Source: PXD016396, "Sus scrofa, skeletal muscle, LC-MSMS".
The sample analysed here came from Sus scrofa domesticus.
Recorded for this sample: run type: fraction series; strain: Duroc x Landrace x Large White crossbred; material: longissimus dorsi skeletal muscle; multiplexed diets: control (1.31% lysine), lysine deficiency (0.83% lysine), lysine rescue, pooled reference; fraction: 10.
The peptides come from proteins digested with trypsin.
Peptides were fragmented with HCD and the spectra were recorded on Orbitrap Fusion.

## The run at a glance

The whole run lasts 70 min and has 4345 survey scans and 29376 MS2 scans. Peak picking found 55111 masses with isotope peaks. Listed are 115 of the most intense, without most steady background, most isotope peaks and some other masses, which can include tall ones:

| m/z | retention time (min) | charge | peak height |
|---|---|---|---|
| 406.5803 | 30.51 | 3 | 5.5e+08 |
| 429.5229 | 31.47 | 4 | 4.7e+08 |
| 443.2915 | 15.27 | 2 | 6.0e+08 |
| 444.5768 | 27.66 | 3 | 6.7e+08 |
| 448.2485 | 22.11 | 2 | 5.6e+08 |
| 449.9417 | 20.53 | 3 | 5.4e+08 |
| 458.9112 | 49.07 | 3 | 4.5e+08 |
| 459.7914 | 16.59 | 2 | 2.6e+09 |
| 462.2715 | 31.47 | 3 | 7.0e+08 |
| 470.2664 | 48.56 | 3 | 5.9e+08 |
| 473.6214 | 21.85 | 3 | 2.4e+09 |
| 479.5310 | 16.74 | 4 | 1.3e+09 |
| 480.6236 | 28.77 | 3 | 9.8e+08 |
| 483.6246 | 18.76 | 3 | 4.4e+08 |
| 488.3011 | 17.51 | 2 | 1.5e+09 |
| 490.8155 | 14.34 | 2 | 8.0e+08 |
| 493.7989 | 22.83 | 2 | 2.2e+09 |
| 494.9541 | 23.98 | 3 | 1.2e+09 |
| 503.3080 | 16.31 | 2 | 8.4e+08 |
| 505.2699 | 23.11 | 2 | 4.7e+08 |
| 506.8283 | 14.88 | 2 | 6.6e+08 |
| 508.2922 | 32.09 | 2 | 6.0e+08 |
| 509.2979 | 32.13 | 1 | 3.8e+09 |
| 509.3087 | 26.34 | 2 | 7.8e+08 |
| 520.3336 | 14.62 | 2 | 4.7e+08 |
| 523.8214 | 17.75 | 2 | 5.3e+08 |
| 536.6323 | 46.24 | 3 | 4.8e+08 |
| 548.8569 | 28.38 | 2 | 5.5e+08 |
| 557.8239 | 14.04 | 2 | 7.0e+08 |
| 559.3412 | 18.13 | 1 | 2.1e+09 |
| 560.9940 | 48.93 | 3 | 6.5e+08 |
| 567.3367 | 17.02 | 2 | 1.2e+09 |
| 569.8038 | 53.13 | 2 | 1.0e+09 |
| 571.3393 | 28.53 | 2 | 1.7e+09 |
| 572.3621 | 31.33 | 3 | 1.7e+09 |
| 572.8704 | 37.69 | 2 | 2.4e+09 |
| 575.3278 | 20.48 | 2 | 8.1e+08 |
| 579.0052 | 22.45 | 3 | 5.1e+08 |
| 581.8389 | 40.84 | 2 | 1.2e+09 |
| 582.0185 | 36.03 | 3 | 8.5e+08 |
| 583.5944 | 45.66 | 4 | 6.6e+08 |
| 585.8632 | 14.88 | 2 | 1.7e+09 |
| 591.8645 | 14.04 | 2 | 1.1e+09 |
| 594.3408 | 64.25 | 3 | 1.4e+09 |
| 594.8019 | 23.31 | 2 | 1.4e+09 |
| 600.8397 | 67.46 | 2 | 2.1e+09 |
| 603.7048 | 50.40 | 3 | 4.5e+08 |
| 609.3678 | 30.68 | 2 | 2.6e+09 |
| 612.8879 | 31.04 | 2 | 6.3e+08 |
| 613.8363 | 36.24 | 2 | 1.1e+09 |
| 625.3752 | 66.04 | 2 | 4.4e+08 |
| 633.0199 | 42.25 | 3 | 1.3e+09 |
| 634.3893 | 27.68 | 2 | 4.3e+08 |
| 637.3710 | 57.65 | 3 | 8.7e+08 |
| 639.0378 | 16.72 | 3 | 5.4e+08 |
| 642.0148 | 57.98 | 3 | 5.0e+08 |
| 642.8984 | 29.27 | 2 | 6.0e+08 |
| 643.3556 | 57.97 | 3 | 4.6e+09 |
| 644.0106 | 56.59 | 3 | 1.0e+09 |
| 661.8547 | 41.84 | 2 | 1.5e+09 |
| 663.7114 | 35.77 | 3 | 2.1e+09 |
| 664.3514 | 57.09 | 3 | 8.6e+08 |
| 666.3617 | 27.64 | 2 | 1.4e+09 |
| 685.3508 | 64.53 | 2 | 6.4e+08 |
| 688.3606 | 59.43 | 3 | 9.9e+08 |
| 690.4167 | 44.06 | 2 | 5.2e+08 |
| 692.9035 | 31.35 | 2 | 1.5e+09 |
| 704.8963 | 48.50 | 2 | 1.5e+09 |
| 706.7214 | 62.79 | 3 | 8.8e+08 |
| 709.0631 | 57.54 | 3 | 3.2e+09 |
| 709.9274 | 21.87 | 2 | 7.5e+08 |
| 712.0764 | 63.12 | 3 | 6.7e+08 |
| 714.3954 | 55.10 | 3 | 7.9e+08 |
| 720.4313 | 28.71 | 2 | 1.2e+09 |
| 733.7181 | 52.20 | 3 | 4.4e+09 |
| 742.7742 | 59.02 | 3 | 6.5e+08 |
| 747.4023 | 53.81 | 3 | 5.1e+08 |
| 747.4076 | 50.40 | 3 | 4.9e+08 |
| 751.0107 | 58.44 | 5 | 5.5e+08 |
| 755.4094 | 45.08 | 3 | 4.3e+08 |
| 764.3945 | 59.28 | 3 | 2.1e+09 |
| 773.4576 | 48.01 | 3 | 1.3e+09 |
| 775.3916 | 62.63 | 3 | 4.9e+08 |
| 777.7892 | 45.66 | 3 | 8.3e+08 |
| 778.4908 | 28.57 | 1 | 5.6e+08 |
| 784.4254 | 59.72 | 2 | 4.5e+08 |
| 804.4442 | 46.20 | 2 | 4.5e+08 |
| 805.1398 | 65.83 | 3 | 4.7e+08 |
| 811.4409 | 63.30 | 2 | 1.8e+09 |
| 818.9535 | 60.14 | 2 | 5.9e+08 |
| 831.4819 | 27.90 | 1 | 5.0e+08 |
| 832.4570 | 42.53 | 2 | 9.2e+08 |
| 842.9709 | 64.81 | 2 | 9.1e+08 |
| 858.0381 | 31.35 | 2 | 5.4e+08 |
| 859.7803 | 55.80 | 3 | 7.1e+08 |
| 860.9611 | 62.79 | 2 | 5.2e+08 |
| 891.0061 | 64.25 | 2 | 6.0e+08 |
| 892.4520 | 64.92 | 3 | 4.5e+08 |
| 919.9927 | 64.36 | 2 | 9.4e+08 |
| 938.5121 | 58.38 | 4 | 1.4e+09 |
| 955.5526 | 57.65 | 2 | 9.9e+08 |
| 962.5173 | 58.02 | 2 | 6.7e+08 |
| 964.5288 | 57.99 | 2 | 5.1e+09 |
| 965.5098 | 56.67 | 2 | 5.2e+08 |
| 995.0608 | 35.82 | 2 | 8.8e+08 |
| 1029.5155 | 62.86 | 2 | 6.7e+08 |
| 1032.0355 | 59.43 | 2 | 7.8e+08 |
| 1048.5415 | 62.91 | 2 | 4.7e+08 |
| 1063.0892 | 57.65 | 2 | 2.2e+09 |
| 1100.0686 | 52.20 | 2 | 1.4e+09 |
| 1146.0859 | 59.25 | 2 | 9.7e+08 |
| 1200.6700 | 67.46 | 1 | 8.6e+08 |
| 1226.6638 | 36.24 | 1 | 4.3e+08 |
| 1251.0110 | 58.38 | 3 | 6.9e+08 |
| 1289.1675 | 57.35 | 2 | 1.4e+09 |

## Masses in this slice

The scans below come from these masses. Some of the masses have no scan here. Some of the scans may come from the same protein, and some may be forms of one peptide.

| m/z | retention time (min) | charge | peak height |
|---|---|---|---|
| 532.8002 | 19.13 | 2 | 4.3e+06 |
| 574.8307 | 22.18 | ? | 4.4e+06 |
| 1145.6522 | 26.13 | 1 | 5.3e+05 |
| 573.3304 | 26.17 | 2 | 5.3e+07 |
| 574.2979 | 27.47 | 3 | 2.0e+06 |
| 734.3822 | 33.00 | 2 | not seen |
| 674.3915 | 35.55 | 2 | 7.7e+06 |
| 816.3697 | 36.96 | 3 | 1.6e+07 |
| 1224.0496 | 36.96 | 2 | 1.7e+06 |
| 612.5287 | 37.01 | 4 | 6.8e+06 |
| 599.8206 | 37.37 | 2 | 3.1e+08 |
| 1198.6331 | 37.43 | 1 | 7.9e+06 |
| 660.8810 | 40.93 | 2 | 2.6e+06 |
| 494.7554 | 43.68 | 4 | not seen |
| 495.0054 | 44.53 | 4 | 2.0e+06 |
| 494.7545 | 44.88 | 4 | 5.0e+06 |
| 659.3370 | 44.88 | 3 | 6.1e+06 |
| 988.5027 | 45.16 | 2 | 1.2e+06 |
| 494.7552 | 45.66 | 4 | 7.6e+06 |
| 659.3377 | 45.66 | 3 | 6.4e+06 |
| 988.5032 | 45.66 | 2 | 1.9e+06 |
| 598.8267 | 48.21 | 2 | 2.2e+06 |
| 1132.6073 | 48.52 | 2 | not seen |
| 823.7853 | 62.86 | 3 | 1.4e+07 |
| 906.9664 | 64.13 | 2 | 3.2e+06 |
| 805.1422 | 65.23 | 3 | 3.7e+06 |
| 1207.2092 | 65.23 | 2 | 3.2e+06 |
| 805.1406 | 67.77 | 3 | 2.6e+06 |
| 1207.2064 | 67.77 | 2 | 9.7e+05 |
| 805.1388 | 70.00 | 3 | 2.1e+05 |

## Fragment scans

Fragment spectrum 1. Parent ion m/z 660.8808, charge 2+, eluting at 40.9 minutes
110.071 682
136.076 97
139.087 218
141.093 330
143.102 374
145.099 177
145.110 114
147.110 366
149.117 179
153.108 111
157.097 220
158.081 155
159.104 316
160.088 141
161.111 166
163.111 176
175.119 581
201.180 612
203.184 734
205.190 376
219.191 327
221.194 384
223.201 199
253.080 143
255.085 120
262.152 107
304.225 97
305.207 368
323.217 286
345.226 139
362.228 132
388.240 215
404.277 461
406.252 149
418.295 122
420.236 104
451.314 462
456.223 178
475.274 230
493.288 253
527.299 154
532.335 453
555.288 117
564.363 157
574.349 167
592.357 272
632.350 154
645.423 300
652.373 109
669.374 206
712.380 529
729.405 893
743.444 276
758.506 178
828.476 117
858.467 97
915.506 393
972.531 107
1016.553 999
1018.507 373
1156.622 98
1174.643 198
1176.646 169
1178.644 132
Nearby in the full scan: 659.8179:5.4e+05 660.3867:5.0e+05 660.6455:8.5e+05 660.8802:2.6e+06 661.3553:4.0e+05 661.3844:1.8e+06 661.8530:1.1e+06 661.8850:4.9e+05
First choice: [iTRAQ8plex]-TSVPPFNVR (leaning)
Matched peaks: 175.119 -> y1+ | 406.252 -> b1+ | 456.223 -> int(PPFN) | 475.274 -> b2-H2O+ | 493.288 -> b2+ | 555.288 -> int(PPFNV) | 564.363 -> a3+ | 574.349 -> b3-H2O+ | 592.357 -> b3+ | 632.350 -> y5+ | 652.373 -> prec-NH3++ | 712.380 -> y6-NH3+ | 729.405 -> y6+ | 828.476 -> y7+ | 915.506 -> y8+

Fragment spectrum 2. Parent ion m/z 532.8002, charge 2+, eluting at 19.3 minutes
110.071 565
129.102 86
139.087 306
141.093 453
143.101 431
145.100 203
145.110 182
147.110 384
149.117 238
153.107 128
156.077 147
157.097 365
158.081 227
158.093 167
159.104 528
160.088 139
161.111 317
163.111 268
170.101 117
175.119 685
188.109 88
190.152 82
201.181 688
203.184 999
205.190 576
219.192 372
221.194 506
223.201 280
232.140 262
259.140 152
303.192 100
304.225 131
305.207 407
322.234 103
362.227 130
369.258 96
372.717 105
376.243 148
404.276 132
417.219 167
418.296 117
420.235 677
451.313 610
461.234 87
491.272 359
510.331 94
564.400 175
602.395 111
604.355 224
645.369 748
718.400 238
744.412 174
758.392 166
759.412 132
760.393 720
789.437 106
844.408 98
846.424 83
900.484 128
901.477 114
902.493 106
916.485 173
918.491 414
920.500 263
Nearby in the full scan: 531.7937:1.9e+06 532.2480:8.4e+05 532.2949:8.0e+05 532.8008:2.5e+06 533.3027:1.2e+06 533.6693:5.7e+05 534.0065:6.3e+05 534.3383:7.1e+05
First choice: [iTRAQ8plex]-DLAQGTR (doubtful); [iTRAQ8plex]-DALNATR (doubtful); [iTRAQ8plex]-ADINATR (doubtful)
Matched peaks, assuming the first: 158.093 -> y1-NH3+ | 175.119 -> y1+ | 259.140 -> y2-NH3+ | 420.235 -> b1+ | 604.355 -> b3+ | 645.369 -> y6+ | 789.437 -> b5+

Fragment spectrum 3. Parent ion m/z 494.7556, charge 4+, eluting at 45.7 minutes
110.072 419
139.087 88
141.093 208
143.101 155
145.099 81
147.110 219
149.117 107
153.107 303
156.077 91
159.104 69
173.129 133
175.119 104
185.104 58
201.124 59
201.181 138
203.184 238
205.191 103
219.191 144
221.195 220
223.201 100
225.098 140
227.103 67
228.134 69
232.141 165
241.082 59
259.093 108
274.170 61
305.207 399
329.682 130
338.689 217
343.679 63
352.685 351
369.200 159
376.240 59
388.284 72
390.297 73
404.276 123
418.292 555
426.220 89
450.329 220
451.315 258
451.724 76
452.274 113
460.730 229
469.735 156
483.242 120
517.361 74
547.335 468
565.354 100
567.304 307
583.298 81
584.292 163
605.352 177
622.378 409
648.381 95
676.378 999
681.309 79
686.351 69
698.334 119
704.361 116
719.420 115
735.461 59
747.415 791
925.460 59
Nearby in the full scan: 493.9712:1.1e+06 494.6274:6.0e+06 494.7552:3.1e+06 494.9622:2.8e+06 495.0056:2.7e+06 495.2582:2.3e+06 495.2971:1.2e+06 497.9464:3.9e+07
First choice: [iTRAQ8plex]-FN[Deamidated]HFSLNLNTNHGR (confident)
Matched peaks: 110.072 -> imm H | 175.119 -> y1+ | 185.104 -> y3++ | 232.141 -> y2+ | 343.679 -> b3-H2O++ | 352.685 -> b3++ | 369.200 -> y3+ | 426.220 -> b4++ | 452.274 -> b1+ | 460.730 -> b5-H2O++ | 469.735 -> b5++ | 483.242 -> y4+ | 567.304 -> b2+ | 583.298 -> b7++ | 584.292 -> y5+ | 676.378 -> a3+ | 681.309 -> y6-NH3+ | 686.351 -> b3-H2O+ | 698.334 -> y6+ | 704.361 -> b3+ | 925.460 -> y8+

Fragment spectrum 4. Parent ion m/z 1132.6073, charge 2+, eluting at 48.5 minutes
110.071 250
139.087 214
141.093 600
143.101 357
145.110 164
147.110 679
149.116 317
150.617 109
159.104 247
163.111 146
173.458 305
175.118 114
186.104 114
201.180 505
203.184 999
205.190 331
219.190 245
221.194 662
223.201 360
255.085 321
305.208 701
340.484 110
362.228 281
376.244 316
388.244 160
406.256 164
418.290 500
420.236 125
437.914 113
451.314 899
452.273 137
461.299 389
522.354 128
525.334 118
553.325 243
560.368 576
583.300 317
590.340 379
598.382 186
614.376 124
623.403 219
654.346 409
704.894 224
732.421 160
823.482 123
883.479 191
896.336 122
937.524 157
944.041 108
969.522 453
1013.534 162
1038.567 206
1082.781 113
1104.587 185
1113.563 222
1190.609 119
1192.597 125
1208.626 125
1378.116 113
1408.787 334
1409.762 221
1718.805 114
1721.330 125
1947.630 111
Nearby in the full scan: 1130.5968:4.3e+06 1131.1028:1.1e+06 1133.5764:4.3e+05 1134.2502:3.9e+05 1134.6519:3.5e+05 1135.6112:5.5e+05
First choice: [iTRAQ8plex]-TFTTQETITNAETAK[iTRAQ8plex] (confident)
Matched peaks: 305.208 -> intact tag | 406.256 -> b1+ | 451.314 -> y1+ | 522.354 -> y2+ | 525.334 -> a2+ | 553.325 -> b2+ | 623.403 -> y3+ | 823.482 -> y5+ | 883.479 -> b5+ | 937.524 -> y6+ | 1038.567 -> y7+ | 1113.563 -> b7+ | 1208.626 -> b8-H2O+

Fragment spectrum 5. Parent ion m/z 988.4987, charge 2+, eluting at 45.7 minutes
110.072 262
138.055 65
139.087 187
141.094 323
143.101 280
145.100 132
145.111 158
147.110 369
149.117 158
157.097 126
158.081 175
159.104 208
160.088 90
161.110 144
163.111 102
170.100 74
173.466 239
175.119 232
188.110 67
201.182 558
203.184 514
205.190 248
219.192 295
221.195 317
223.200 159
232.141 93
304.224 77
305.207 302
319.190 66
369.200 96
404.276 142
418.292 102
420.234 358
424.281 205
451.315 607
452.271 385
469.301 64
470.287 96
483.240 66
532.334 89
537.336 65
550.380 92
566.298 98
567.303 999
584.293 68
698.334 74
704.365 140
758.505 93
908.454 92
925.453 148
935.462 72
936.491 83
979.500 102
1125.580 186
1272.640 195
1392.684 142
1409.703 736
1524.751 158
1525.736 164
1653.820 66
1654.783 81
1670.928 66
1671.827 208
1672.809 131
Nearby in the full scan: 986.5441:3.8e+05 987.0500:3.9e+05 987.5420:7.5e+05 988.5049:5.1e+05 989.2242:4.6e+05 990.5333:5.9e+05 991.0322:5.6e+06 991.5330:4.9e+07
The same neutral mass as scan 3, in a different charge state and at about the same time. Recurring here: that scan's b3+, y1+, y2+, y3+, y4+, y5+, y6+ and y8+.
First choice: [iTRAQ8plex]-FN[Deamidated]HFSLNLNTNHGR (confident)
Matched peaks: 110.072 -> imm H | 175.119 -> y1+ | 232.141 -> y2+ | 369.200 -> y3+ | 424.281 -> a1+ | 483.240 -> y4+ | 567.303 -> b2+ | 584.293 -> y5+ | 698.334 -> y6+ | 704.365 -> b3+ | 925.453 -> y8+ | 979.500 -> prec-H2O++ | 1125.580 -> y10+ | 1272.640 -> y11+ | 1392.684 -> y12-NH3+ | 1409.703 -> y12+ | 1524.751 -> y13+

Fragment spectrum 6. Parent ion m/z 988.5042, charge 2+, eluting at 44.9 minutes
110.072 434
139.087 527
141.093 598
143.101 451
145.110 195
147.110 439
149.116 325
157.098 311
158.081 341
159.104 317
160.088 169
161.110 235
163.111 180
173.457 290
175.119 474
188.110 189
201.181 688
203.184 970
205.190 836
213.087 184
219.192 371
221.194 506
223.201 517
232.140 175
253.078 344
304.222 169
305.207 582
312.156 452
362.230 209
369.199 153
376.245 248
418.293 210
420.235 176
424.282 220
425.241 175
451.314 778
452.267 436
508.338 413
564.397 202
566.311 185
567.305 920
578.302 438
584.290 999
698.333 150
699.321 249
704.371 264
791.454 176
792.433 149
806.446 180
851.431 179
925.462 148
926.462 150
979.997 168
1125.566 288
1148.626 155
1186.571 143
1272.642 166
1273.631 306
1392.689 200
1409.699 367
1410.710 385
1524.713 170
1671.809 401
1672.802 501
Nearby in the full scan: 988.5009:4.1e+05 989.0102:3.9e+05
Same neutral mass as scan 3, at another charge. The peaks in common include scan 3's b2+, b3+, y1+, y2+, y3+, y5+, y6+ and y8+.
First choice: [iTRAQ8plex]-FN[Deamidated]HFSLNLNTNHGR (confident)
Matched peaks: 110.072 -> imm H | 175.119 -> y1+ | 232.140 -> y2+ | 369.199 -> y3+ | 424.282 -> a1+ | 567.305 -> b2+ | 584.290 -> y5+ | 698.333 -> y6+ | 704.371 -> b3+ | 851.431 -> b4+ | 925.462 -> y8+ | 926.462 -> y8+ iso1 | 979.997 -> prec-NH3++ | 1125.566 -> y10+ | 1272.642 -> y11+ | 1392.689 -> y12-NH3+ | 1409.699 -> y12+ | 1410.710 -> y12+ iso1 | 1524.713 -> y13+

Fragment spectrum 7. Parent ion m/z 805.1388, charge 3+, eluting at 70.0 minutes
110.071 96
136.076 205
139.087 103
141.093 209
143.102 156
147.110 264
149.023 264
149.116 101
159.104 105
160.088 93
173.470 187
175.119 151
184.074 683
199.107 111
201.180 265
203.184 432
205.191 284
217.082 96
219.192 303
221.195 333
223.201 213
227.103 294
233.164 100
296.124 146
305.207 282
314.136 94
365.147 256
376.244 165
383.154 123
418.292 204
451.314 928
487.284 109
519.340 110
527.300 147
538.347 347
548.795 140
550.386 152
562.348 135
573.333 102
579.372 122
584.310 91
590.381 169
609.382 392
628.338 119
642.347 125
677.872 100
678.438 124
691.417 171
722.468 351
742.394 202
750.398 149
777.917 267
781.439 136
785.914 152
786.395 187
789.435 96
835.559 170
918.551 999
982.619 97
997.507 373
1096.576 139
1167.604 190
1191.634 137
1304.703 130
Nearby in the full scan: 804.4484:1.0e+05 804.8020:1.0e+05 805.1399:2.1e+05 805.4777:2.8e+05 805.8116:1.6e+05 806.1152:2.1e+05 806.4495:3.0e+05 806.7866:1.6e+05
First choice: [iTRAQ8plex]-TLATLNPESSLFIIASK[iTRAQ8plex] (confident)
Matched peaks: 451.314 -> y1+ | 519.340 -> b2+ | 538.347 -> y2+ | 590.381 -> b3+ | 609.382 -> y3+ | 691.417 -> b4+ | 722.468 -> y4+ | 835.559 -> y5+ | 918.551 -> b6+ | 982.619 -> y6+

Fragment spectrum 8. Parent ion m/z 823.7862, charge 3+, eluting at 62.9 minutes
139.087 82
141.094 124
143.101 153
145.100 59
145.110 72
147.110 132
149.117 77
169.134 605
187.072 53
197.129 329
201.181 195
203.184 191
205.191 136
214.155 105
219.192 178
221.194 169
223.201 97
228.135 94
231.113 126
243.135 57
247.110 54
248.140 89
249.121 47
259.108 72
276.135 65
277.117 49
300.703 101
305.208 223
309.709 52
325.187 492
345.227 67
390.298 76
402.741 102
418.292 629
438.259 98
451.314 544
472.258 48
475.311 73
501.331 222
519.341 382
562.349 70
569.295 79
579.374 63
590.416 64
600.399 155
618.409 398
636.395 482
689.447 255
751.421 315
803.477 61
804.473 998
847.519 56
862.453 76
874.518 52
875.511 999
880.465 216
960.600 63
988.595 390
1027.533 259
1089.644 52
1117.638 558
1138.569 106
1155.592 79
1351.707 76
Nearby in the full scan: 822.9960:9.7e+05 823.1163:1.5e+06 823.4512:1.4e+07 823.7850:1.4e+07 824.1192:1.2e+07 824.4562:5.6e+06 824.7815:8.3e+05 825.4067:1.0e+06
First choice: [iTRAQ8plex]-LTVADALEPVQFEDGQK[iTRAQ8plex] with an M+1 precursor (fairly confident)
Matched peaks: 169.134 -> int(PV-CO) | 187.072 -> int(AD) | 197.129 -> int(PV) | 228.135 -> int(VQ) | 243.135 -> int(LE) | 248.140 -> int(QF-CO) | 249.121 -> int(FE-CO) | 259.108 -> int(FE-H2O) | 276.135 -> int(QF) | 277.117 -> int(FE) | 325.187 -> int(PVQ) | 390.298 -> a1+ | 418.292 -> b1+ | 451.314 -> y1+ | 501.331 -> b2-H2O+ | 519.341 -> b2+ | 562.349 -> y2-NH3+ | 569.295 -> y7-H2O++ | 579.374 -> y2+ | 590.416 -> a3+ | 600.399 -> b3-H2O+ | 618.409 -> b3+ | 636.395 -> y3+ | 689.447 -> b4+ | 751.421 -> y4+ | 804.473 -> b5+ | 847.519 -> a6+ | 862.453 -> y5-H2O+ | 875.511 -> b6+ | 880.465 -> y5+ | 960.600 -> a7+ | 988.595 -> b7+ | 1027.533 -> y6+ | 1089.644 -> a8+ | 1117.638 -> b8+ | 1138.569 -> y7-NH3+ | 1155.592 -> y7+ | 1351.707 -> y9+

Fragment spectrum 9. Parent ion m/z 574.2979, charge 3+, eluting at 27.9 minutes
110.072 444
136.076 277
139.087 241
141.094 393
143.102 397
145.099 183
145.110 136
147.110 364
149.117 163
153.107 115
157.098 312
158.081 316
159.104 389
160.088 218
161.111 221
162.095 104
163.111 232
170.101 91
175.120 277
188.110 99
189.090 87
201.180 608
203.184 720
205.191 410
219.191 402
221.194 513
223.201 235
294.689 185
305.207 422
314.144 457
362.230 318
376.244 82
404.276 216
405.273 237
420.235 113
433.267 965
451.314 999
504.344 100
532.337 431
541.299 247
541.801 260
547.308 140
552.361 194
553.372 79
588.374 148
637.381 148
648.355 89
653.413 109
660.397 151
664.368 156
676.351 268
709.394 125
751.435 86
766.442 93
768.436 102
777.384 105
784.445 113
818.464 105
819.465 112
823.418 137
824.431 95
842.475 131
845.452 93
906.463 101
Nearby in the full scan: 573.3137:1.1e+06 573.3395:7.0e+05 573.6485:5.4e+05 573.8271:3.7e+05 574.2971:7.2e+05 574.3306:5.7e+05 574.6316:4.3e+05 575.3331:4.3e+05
First choice: [iTRAQ8plex]-QNEFM[Oxidation]YHK[iTRAQ8plex] (confident)
Matched peaks: 110.072 -> imm H | 136.076 -> imm Y | 294.689 -> y2++ | 305.207 -> intact tag | 405.273 -> a1+ | 433.267 -> b1+ | 451.314 -> y1+ | 547.308 -> b2+ | 588.374 -> y2+ | 648.355 -> a3+ | 676.351 -> b3+ | 751.435 -> y3+ | 823.418 -> b4+

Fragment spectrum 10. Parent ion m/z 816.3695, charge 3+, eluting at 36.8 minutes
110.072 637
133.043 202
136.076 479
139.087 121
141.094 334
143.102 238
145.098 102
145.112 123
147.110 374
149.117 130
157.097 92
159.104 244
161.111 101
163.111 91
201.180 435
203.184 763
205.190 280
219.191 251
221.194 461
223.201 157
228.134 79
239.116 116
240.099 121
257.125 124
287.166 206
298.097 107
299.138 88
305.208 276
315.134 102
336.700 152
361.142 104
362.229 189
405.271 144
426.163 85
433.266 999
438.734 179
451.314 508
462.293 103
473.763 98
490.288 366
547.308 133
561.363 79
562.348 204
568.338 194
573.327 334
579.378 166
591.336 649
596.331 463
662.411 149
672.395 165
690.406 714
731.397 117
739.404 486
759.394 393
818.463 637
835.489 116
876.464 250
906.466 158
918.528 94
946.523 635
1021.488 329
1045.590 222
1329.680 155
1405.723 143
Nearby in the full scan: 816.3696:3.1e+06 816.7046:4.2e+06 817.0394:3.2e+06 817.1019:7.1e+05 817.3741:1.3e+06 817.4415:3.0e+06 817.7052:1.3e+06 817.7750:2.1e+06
First choice: [iTRAQ8plex]-QYYFDC[Carbamidomethyl]TC[Carbamidomethyl]EHC[Carbamidomethyl]QK[iTRAQ8plex] (confident)
Matched peaks: 110.072 -> imm H | 133.043 -> imm C(cam) | 136.076 -> imm Y | 405.271 -> a1+ | 426.163 -> int(YFD) | 433.266 -> b1+ | 438.734 -> y4++ | 451.314 -> y1+ | 561.363 -> y2-H2O+ | 562.348 -> y2-NH3+ | 568.338 -> a2+ | 579.378 -> y2+ | 596.331 -> b2+ | 731.397 -> a3+ | 739.404 -> y3+ | 759.394 -> b3+ | 876.464 -> y4+ | 906.466 -> b4+ | 1021.488 -> b5+

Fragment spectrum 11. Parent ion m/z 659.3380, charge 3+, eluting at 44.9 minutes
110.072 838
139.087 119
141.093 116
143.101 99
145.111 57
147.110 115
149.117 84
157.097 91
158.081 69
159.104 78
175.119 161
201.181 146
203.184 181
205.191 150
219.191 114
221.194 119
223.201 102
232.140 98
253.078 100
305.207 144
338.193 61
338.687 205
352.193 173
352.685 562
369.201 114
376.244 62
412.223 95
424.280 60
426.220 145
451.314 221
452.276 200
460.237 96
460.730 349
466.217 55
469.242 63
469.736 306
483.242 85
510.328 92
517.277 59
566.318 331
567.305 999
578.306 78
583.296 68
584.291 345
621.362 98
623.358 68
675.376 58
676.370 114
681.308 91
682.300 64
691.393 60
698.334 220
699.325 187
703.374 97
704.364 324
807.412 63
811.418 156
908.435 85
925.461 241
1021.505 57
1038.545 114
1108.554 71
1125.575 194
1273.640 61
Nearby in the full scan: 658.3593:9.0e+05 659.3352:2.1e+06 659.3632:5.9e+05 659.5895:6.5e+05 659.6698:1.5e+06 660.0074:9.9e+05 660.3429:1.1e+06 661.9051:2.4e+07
Same neutral mass as scan 3, at another charge. Shared peaks include scan 3's b7++, y1+, y2+, y3+, y4+, y5+, y6+ and y8+.
First choice: [iTRAQ8plex]-FN[Deamidated]HFSLNLNTNHGR (confident)
Matched peaks: 110.072 -> imm H | 175.119 -> y1+ | 232.140 -> y2+ | 352.685 -> b3++ | 369.201 -> y3+ | 424.280 -> a1+ | 426.220 -> b4++ | 452.276 -> b1+ | 460.730 -> b5-H2O++ | 466.217 -> y4-NH3+ | 469.736 -> b5++ | 483.242 -> y4+ | 517.277 -> b6-H2O++ | 567.305 -> b2+ | 583.296 -> b7++ | 584.291 -> y5+ | 676.370 -> a3+ | 681.308 -> y6-NH3+ | 698.334 -> y6+ | 704.364 -> b3+ | 811.418 -> y7+ | 908.435 -> y8-NH3+ | 925.461 -> y8+ | 1021.505 -> y9-NH3+ | 1038.545 -> y9+ | 1108.554 -> y10-NH3+ | 1125.575 -> y10+

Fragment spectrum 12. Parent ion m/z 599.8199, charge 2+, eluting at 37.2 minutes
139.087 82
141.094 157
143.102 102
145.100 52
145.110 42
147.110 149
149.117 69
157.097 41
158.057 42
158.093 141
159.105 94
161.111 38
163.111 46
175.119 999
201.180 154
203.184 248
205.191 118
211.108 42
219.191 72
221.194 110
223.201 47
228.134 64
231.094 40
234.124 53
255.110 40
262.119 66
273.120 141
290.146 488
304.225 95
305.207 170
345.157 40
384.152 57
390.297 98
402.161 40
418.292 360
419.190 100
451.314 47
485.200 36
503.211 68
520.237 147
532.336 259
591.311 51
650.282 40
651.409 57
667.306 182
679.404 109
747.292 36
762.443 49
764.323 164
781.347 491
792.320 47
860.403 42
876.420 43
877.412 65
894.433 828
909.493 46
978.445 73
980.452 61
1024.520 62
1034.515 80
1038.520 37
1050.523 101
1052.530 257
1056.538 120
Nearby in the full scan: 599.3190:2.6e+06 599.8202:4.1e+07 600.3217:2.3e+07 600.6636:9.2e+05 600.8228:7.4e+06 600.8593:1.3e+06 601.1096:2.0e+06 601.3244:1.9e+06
First choice: [iTRAQ8plex]-INFTEDR (confident)
Matched peaks: 158.093 -> y1-NH3+ | 175.119 -> y1+ | 234.124 -> int(NF-CO) | 262.119 -> int(NF) | 273.120 -> y2-NH3+ | 290.146 -> y2+ | 390.297 -> a1+ | 402.161 -> y3-NH3+ | 418.292 -> b1+ | 419.190 -> y3+ | 503.211 -> y4-NH3+ | 520.237 -> y4+ | 532.336 -> b2+ | 591.311 -> prec-NH3++ | 650.282 -> y5-NH3+ | 651.409 -> a3+ | 667.306 -> y5+ | 679.404 -> b3+ | 762.443 -> b4-H2O+ | 764.323 -> y6-NH3+ | 781.347 -> y6+ | 909.493 -> b5+ | 1024.520 -> b6+

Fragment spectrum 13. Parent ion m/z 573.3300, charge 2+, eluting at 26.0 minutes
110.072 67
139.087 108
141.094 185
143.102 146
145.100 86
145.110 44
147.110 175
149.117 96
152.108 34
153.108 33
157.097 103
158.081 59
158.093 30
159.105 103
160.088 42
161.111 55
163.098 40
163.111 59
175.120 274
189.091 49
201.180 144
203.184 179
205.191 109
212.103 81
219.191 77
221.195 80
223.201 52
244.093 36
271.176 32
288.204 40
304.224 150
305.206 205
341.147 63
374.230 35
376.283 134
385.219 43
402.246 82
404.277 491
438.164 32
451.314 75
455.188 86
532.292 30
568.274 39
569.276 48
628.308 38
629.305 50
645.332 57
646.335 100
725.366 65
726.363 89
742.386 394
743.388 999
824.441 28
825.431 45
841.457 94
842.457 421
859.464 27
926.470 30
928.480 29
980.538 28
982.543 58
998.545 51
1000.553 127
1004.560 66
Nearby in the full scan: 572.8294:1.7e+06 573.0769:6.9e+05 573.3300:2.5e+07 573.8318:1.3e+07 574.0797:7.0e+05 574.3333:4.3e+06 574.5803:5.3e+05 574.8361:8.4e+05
First choice: [iTRAQ8plex]-VPNENIR (confident)
Matched peaks: 158.093 -> y1-NH3+ | 175.120 -> y1+ | 271.176 -> y2-NH3+ | 288.204 -> y2+ | 341.147 -> int(PNE) | 376.283 -> a1+ | 385.219 -> y3-NH3+ | 402.246 -> y3+ | 455.188 -> int(PNEN) | 568.274 -> int(PNENI) | 628.308 -> y5-NH3+ | 645.332 -> y5+ | 742.386 -> y6+

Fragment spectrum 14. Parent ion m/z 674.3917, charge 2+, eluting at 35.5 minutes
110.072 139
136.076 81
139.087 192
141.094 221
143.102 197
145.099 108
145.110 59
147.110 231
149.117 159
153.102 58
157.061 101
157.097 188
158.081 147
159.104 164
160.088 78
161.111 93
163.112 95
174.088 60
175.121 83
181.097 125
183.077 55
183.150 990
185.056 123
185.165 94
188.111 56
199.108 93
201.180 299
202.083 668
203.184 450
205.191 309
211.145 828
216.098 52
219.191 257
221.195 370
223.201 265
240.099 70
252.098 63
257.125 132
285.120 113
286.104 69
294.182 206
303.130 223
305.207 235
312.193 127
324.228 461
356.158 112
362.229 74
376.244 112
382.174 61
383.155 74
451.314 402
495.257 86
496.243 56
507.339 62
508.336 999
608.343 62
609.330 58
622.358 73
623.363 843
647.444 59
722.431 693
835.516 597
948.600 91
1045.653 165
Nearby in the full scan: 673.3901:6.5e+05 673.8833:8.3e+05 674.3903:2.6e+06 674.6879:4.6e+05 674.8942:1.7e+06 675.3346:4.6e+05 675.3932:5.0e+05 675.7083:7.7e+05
First choice: SNTPILVDGK[iTRAQ8plex] (confident)
Matched peaks: 174.088 -> a2+ | 185.056 -> b2-NH3+ | 202.083 -> b2+ | 285.120 -> b3-H2O+ | 286.104 -> b3-NH3+ | 294.182 -> int(TPI-H2O) | 303.130 -> b3+ | 312.193 -> int(TPI) | 324.228 -> int(PIL) | 382.174 -> b4-H2O+ | 383.155 -> b4-NH3+ | 451.314 -> y1+ | 495.257 -> b5-H2O+ | 496.243 -> b5-NH3+ | 508.336 -> y2+ | 608.343 -> b6-H2O+ | 622.358 -> y9-NH3++ | 623.363 -> y3+ | 722.431 -> y4+ | 835.516 -> y5+ | 948.600 -> y6+ | 1045.653 -> y7+

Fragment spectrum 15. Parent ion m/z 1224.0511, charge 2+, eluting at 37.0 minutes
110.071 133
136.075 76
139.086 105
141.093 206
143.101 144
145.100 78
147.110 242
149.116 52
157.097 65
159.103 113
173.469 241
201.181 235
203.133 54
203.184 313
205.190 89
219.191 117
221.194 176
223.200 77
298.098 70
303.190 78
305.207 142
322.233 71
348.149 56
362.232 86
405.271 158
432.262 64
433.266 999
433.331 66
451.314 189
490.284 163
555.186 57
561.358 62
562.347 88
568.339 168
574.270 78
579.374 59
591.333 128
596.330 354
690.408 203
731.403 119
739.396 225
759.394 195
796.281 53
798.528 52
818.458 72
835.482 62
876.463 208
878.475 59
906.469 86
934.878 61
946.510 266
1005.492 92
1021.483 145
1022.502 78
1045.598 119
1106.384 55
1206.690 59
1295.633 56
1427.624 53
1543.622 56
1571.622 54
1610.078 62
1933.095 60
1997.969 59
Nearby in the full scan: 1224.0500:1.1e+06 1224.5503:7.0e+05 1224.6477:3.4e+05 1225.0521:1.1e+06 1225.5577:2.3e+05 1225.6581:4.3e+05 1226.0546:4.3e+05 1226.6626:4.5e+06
The same neutral mass as scan 10, in a different charge state and at about the same time. Recurring here: that scan's b2+, b3+, b4+, b5+, y1+, y2+, y3+ and y4+.
First choice: [iTRAQ8plex]-QYYFDC[Carbamidomethyl]TC[Carbamidomethyl]EHC[Carbamidomethyl]QK[iTRAQ8plex] (confident)
Matched peaks: 110.071 -> imm H | 136.075 -> imm Y | 305.207 -> intact tag | 405.271 -> a1+ | 433.266 -> b1+ | 451.314 -> y1+ | 561.358 -> y2-H2O+ | 562.347 -> y2-NH3+ | 568.339 -> a2+ | 574.270 -> y6-H2O++ | 579.374 -> y2+ | 596.330 -> b2+ | 731.403 -> a3+ | 739.396 -> y3+ | 759.394 -> b3+ | 876.463 -> y4+ | 906.469 -> b4+ | 934.878 -> b11++ | 1005.492 -> y5+ | 1021.483 -> b5+ | 1571.622 -> b9+

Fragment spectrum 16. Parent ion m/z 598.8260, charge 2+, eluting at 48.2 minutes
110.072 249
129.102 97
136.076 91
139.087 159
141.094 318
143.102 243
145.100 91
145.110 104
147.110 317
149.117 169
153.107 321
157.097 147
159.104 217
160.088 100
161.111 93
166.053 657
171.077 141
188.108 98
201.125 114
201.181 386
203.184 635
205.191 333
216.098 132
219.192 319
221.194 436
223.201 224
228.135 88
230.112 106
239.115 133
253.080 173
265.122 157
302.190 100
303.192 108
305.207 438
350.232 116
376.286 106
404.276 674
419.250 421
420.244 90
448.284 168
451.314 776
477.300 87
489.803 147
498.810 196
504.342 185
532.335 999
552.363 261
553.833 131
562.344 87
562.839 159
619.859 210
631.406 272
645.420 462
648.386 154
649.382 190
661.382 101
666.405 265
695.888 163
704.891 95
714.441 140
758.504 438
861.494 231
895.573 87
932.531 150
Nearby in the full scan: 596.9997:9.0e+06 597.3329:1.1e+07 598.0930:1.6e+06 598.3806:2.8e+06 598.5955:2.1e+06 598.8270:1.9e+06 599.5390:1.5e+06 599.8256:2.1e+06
First choice: [iTRAQ8plex]-NLVTEAVM[Oxidation] (confident)
Matched peaks: 166.053 -> y1+ | 265.122 -> y2+ | 419.250 -> b1+ | 504.342 -> a2+ | 532.335 -> b2+ | 631.406 -> b3+ | 714.441 -> b4-H2O+ | 861.494 -> b5+ | 932.531 -> b6+

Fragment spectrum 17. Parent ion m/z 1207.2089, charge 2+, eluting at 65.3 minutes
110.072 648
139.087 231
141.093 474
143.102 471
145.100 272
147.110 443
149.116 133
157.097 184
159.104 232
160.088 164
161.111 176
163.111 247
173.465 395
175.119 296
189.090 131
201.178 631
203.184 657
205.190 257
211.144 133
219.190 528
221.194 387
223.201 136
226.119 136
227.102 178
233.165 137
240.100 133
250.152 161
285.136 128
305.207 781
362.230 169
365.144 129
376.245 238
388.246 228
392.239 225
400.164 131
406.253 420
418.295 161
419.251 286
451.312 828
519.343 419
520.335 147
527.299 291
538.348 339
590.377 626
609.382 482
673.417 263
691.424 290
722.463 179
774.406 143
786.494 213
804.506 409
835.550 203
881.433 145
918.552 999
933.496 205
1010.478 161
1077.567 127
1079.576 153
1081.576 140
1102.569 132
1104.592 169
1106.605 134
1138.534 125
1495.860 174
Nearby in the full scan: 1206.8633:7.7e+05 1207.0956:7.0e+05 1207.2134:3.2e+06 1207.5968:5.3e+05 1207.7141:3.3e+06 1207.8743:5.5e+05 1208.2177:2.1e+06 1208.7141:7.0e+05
Same neutral mass as scan 7, at another charge, but 5 min earlier. The peaks in common include scan 7's b3+, b4+, b6+, y1+, y2+, y3+, y4+ and y5+.
First choice: [iTRAQ8plex]-TLATLNPESSLFIIASK[iTRAQ8plex] (confident)
Matched peaks: 406.253 -> b1+ | 451.312 -> y1+ | 519.343 -> b2+ | 520.335 -> y2-H2O+ | 538.348 -> y2+ | 590.377 -> b3+ | 609.382 -> y3+ | 673.417 -> b4-H2O+ | 691.424 -> b4+ | 722.463 -> y4+ | 786.494 -> b5-H2O+ | 804.506 -> b5+ | 835.550 -> y5+ | 918.552 -> b6+ | 1495.860 -> y11+

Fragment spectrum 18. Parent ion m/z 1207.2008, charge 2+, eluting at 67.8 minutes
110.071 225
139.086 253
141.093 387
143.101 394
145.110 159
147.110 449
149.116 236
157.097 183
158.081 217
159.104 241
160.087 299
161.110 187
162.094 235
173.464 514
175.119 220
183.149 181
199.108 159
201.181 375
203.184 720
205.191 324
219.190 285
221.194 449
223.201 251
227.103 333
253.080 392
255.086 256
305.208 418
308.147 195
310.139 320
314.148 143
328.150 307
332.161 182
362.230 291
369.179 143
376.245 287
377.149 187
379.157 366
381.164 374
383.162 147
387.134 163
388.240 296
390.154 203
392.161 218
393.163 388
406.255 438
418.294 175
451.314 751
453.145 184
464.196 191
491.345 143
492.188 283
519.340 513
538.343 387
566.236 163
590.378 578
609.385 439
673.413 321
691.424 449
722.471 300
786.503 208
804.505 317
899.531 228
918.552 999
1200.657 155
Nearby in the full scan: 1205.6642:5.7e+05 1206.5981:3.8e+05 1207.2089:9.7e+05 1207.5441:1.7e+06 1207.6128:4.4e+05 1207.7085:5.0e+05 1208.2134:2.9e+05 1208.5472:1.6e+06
The same neutral mass as scan 7, at another charge, but 2 min earlier. Shared peaks include that scan's b2+, b3+, b4+, b6+, y1+, y2+, y3+ and y4+.
First choice: [iTRAQ8plex]-TLATLNPESSLFIIASK[iTRAQ8plex] (confident)
Matched peaks: 305.208 -> intact tag | 406.255 -> b1+ | 451.314 -> y1+ | 491.345 -> a2+ | 519.340 -> b2+ | 538.343 -> y2+ | 590.378 -> b3+ | 609.385 -> y3+ | 673.413 -> b4-H2O+ | 691.424 -> b4+ | 722.471 -> y4+ | 786.503 -> b5-H2O+ | 804.505 -> b5+ | 918.552 -> b6+

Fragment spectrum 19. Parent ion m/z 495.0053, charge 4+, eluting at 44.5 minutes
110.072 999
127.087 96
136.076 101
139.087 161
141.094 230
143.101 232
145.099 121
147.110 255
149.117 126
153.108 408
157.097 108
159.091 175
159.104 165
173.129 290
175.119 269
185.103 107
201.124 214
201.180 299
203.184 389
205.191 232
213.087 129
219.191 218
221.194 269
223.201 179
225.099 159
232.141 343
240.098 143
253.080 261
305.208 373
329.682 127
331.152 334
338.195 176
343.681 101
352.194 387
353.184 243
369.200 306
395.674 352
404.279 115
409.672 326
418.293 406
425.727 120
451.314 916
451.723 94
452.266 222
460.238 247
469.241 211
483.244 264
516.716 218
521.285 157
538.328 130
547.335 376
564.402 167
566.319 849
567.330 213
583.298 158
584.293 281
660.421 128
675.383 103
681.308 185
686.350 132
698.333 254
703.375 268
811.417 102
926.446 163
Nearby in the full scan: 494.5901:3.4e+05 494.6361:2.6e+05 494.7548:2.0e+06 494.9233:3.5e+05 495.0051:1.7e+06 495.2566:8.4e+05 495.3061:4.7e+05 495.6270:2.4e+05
First choice: [iTRAQ8plex]-FNHFSLN[Deamidated]LNTNHGR with an M+1 precursor (fairly confident)
Matched peaks: 110.072 -> imm H | 175.119 -> y1+ | 185.103 -> y3++ | 232.141 -> y2+ | 343.681 -> b3-NH3++ | 352.194 -> b3++ | 369.200 -> y3+ | 425.727 -> b4++ | 460.238 -> b5-H2O++ | 469.241 -> b5++ | 483.244 -> y4+ | 538.328 -> a2+ | 566.319 -> b2+ | 583.298 -> b7++ | 584.293 -> y5+ | 675.383 -> a3+ | 681.308 -> y6-NH3+ | 686.350 -> b3-NH3+ | 698.333 -> y6+ | 703.375 -> b3+ | 811.417 -> y7+ | 926.446 -> y8+

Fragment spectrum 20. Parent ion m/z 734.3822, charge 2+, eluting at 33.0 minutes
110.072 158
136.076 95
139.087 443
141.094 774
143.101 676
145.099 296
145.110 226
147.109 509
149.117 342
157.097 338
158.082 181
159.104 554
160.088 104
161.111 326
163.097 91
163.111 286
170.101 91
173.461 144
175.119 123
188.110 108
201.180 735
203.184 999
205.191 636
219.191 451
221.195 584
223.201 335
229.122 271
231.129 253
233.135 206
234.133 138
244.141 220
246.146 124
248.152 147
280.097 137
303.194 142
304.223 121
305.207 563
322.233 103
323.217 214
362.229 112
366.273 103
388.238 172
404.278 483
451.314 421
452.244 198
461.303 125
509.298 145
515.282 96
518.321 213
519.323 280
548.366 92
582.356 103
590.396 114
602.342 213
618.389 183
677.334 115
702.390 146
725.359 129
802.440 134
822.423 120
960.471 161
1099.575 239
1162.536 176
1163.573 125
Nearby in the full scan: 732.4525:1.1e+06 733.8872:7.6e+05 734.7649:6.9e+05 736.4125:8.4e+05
First choice: [iTRAQ8plex]-M[Oxidation]VDGYMK[iTRAQ8plex] (fairly confident)
Matched peaks: 136.076 -> imm Y | 451.314 -> y1+ | 452.244 -> b1+ | 582.356 -> y2+ | 602.342 -> b3-CH4SO+ | 702.390 -> prec-CH4SO++ | 802.440 -> y4+

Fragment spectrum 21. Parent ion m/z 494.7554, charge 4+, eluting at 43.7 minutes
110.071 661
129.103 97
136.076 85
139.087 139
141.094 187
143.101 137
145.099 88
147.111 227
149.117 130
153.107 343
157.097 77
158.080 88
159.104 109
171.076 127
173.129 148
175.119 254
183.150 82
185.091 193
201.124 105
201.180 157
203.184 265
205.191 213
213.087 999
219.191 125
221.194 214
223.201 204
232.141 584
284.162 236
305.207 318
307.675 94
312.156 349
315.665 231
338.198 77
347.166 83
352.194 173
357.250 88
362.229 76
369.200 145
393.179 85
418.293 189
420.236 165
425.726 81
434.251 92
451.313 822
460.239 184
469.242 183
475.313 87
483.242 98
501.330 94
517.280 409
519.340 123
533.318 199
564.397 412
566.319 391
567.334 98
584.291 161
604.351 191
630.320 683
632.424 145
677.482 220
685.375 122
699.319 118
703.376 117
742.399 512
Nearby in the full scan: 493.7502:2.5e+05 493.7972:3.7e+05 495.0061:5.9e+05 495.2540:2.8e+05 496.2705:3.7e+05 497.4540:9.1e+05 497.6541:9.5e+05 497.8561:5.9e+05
Same neutral mass as scan 11, at another charge. A modification may sit on another residue here, which would move the fragments between the two sites. Recurring here: scan 11's y1+, y2+, y3+, y4+ and y5+.
First choice: [iTRAQ8plex]-FNHFSLNLN[Deamidated]TNHGR (fairly confident)
Matched peaks: 110.071 -> imm H | 175.119 -> y1+ | 232.141 -> y2+ | 352.194 -> b3++ | 369.200 -> y3+ | 425.726 -> b4++ | 460.239 -> b5-H2O++ | 469.242 -> b5++ | 483.242 -> y4+ | 517.280 -> b6-NH3++ | 566.319 -> b2+ | 584.291 -> y5+ | 685.375 -> b3-H2O+ | 699.319 -> y6+ | 703.376 -> b3+

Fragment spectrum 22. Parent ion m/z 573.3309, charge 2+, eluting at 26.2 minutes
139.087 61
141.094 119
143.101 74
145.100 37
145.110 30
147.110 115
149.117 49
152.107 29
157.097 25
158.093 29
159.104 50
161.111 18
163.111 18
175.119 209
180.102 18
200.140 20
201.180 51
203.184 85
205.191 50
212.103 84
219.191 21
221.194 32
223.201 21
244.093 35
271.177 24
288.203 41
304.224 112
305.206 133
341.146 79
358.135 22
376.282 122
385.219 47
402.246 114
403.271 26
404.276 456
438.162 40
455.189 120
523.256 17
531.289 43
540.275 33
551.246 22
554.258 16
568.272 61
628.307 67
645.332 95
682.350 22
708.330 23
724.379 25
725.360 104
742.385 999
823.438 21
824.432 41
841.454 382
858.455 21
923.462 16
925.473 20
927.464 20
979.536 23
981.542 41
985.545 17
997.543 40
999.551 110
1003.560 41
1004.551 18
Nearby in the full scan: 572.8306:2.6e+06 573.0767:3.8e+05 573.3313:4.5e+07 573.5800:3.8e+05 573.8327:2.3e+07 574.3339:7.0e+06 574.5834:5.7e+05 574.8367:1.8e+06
Same precursor as scan 13 and at about the same time. Recurring here: scan 13's y1+, y2+, y3+, y5+ and y6+.
First choice: [iTRAQ8plex]-VPNENIR (confident)
Matched peaks: 158.093 -> y1-NH3+ | 175.119 -> y1+ | 212.103 -> int(PN) | 244.093 -> int(NE) | 271.177 -> y2-NH3+ | 288.203 -> y2+ | 341.146 -> int(PNE) | 358.135 -> int(NEN) | 385.219 -> y3-NH3+ | 402.246 -> y3+ | 455.189 -> int(PNEN) | 531.289 -> y4+ | 568.272 -> int(PNENI) | 628.307 -> y5-NH3+ | 645.332 -> y5+ | 724.379 -> y6-H2O+ | 725.360 -> y6-NH3+ | 742.385 -> y6+ | 858.455 -> b5+

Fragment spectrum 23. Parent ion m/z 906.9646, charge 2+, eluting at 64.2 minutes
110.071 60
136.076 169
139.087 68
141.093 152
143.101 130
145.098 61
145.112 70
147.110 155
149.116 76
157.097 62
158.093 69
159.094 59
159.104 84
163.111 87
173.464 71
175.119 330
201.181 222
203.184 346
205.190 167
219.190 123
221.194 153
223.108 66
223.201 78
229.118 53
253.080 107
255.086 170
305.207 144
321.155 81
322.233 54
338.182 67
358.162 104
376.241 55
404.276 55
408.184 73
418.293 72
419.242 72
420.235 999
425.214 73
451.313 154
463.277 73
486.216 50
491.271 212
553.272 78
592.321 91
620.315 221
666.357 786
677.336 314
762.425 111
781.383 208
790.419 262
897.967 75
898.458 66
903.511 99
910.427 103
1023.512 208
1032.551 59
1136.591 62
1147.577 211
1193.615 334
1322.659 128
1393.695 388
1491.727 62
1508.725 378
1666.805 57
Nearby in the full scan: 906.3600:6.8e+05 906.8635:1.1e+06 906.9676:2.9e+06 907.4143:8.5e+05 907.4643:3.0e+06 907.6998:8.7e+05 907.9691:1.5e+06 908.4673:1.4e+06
First choice: [iTRAQ8plex]-DAEGILEDLQSYR (confident)
Matched peaks: 136.076 -> imm Y | 158.093 -> y1-NH3+ | 175.119 -> y1+ | 229.118 -> int(DL) | 321.155 -> y2-NH3+ | 338.182 -> y2+ | 358.162 -> int(LED) | 408.184 -> y3-NH3+ | 420.235 -> b1+ | 425.214 -> y3+ | 463.277 -> a2+ | 486.216 -> int(EDLQ) | 491.271 -> b2+ | 553.272 -> y4+ | 592.321 -> a3+ | 620.315 -> b3+ | 666.357 -> y5+ | 677.336 -> b4+ | 762.425 -> a5+ | 781.383 -> y6+ | 790.419 -> b5+ | 897.967 -> prec-H2O++ | 898.458 -> prec-NH3++ | 903.511 -> b6+ | 910.427 -> y7+ | 1023.512 -> y8+ | 1032.551 -> b7+ | 1136.591 -> y9+ | 1147.577 -> b8+ | 1193.615 -> y10+ | 1322.659 -> y11+ | 1393.695 -> y12+

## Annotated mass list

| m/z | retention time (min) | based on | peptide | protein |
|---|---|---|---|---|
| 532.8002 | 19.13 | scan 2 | [iTRAQ8plex]-DLAQGTR (only a guess) | - |
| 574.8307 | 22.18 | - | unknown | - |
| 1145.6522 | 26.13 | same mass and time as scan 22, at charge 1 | [iTRAQ8plex]-VPNENIR | [histone H3]-lysine(4) N-trimethyltransferase (A0A8D0IWG3) |
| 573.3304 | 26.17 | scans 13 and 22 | [iTRAQ8plex]-VPNENIR | [histone H3]-lysine(4) N-trimethyltransferase (A0A8D0IWG3) |
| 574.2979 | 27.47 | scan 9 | [iTRAQ8plex]-QNEFM[Oxidation]YHK[iTRAQ8plex] | [histone H3]-lysine(4) N-trimethyltransferase (A0A8D0IWG3) |
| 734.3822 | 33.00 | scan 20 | [iTRAQ8plex]-M[Oxidation]VDGYMK[iTRAQ8plex] | [histone H3]-lysine(4) N-trimethyltransferase (A0A8D0IWG3) |
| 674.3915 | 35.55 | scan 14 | SNTPILVDGK[iTRAQ8plex] | GPI |
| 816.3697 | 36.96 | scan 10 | [iTRAQ8plex]-QYYFDC[Carbamidomethyl]TC[Carbamidomethyl]EHC[Carbamidomethyl]QK[iTRAQ8plex] | [histone H3]-lysine(4) N-trimethyltransferase (A0A8D0IWG3) |
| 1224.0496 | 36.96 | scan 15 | [iTRAQ8plex]-QYYFDC[Carbamidomethyl]TC[Carbamidomethyl]EHC[Carbamidomethyl]QK[iTRAQ8plex] | [histone H3]-lysine(4) N-trimethyltransferase (A0A8D0IWG3) |
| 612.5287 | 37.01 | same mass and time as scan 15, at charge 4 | [iTRAQ8plex]-QYYFDC[Carbamidomethyl]TC[Carbamidomethyl]EHC[Carbamidomethyl]QK[iTRAQ8plex] | [histone H3]-lysine(4) N-trimethyltransferase (A0A8D0IWG3) |
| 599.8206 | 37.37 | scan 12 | [iTRAQ8plex]-INFTEDR | GPI |
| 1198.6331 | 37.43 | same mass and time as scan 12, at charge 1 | [iTRAQ8plex]-INFTEDR | GPI |
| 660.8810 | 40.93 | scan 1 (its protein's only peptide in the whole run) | [iTRAQ8plex]-TSVPPFNVR (uncertain) | CA14, if the peptide is right (rests on one peptide) |
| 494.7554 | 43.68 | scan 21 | [iTRAQ8plex]-FNHFSLNLN[Deamidated]TNHGR | GPI |
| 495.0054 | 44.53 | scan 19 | [iTRAQ8plex]-FNHFSLN[Deamidated]LNTNHGR with an M+1 precursor | GPI |
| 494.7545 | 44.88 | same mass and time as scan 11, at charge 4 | [iTRAQ8plex]-FN[Deamidated]HFSLNLNTNHGR | GPI |
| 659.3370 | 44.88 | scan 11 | [iTRAQ8plex]-FN[Deamidated]HFSLNLNTNHGR | GPI |
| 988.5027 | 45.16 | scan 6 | [iTRAQ8plex]-FN[Deamidated]HFSLNLNTNHGR | GPI |
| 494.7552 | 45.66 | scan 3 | [iTRAQ8plex]-FN[Deamidated]HFSLNLNTNHGR | GPI |
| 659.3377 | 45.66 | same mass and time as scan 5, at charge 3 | [iTRAQ8plex]-FN[Deamidated]HFSLNLNTNHGR | GPI |
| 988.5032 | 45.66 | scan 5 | [iTRAQ8plex]-FN[Deamidated]HFSLNLNTNHGR | GPI |
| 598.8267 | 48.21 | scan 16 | [iTRAQ8plex]-NLVTEAVM[Oxidation] | GPI |
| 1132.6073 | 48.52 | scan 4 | [iTRAQ8plex]-TFTTQETITNAETAK[iTRAQ8plex] | GPI |
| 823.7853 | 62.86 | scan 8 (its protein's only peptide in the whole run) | [iTRAQ8plex]-LTVADALEPVQFEDGQK[iTRAQ8plex] with an M+1 precursor | PRKAR1A (rests on one peptide) |
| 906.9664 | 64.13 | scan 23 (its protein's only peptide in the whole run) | [iTRAQ8plex]-DAEGILEDLQSYR | CYRIB (rests on one peptide) |
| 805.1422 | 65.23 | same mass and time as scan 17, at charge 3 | [iTRAQ8plex]-TLATLNPESSLFIIASK[iTRAQ8plex] | GPI |
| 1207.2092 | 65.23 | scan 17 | [iTRAQ8plex]-TLATLNPESSLFIIASK[iTRAQ8plex] | GPI |
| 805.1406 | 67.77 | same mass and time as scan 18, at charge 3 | [iTRAQ8plex]-TLATLNPESSLFIIASK[iTRAQ8plex] | GPI |
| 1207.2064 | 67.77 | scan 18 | [iTRAQ8plex]-TLATLNPESSLFIIASK[iTRAQ8plex] | GPI |
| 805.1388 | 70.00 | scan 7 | [iTRAQ8plex]-TLATLNPESSLFIIASK[iTRAQ8plex] | GPI |

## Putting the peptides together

- Scans 3, 4, 5, 6, 7, 11, 12, 14, 16, 17, 18, 19 and 21: 6 peptides of Glucose-6-phosphate isomerase (GPI, P08059). These scans cover residues 37-50, 58-65, 90-96, 107-116 and 195-226 of its 558 residues.
- Scans 9, 10, 13, 15, 20 and 22: 4 peptides of [histone H3]-lysine(4) N-trimethyltransferase (A0A8D0IWG3). These scans cover residues 148-154, 318-330, 426-432 and 502-509 of its 539 residues.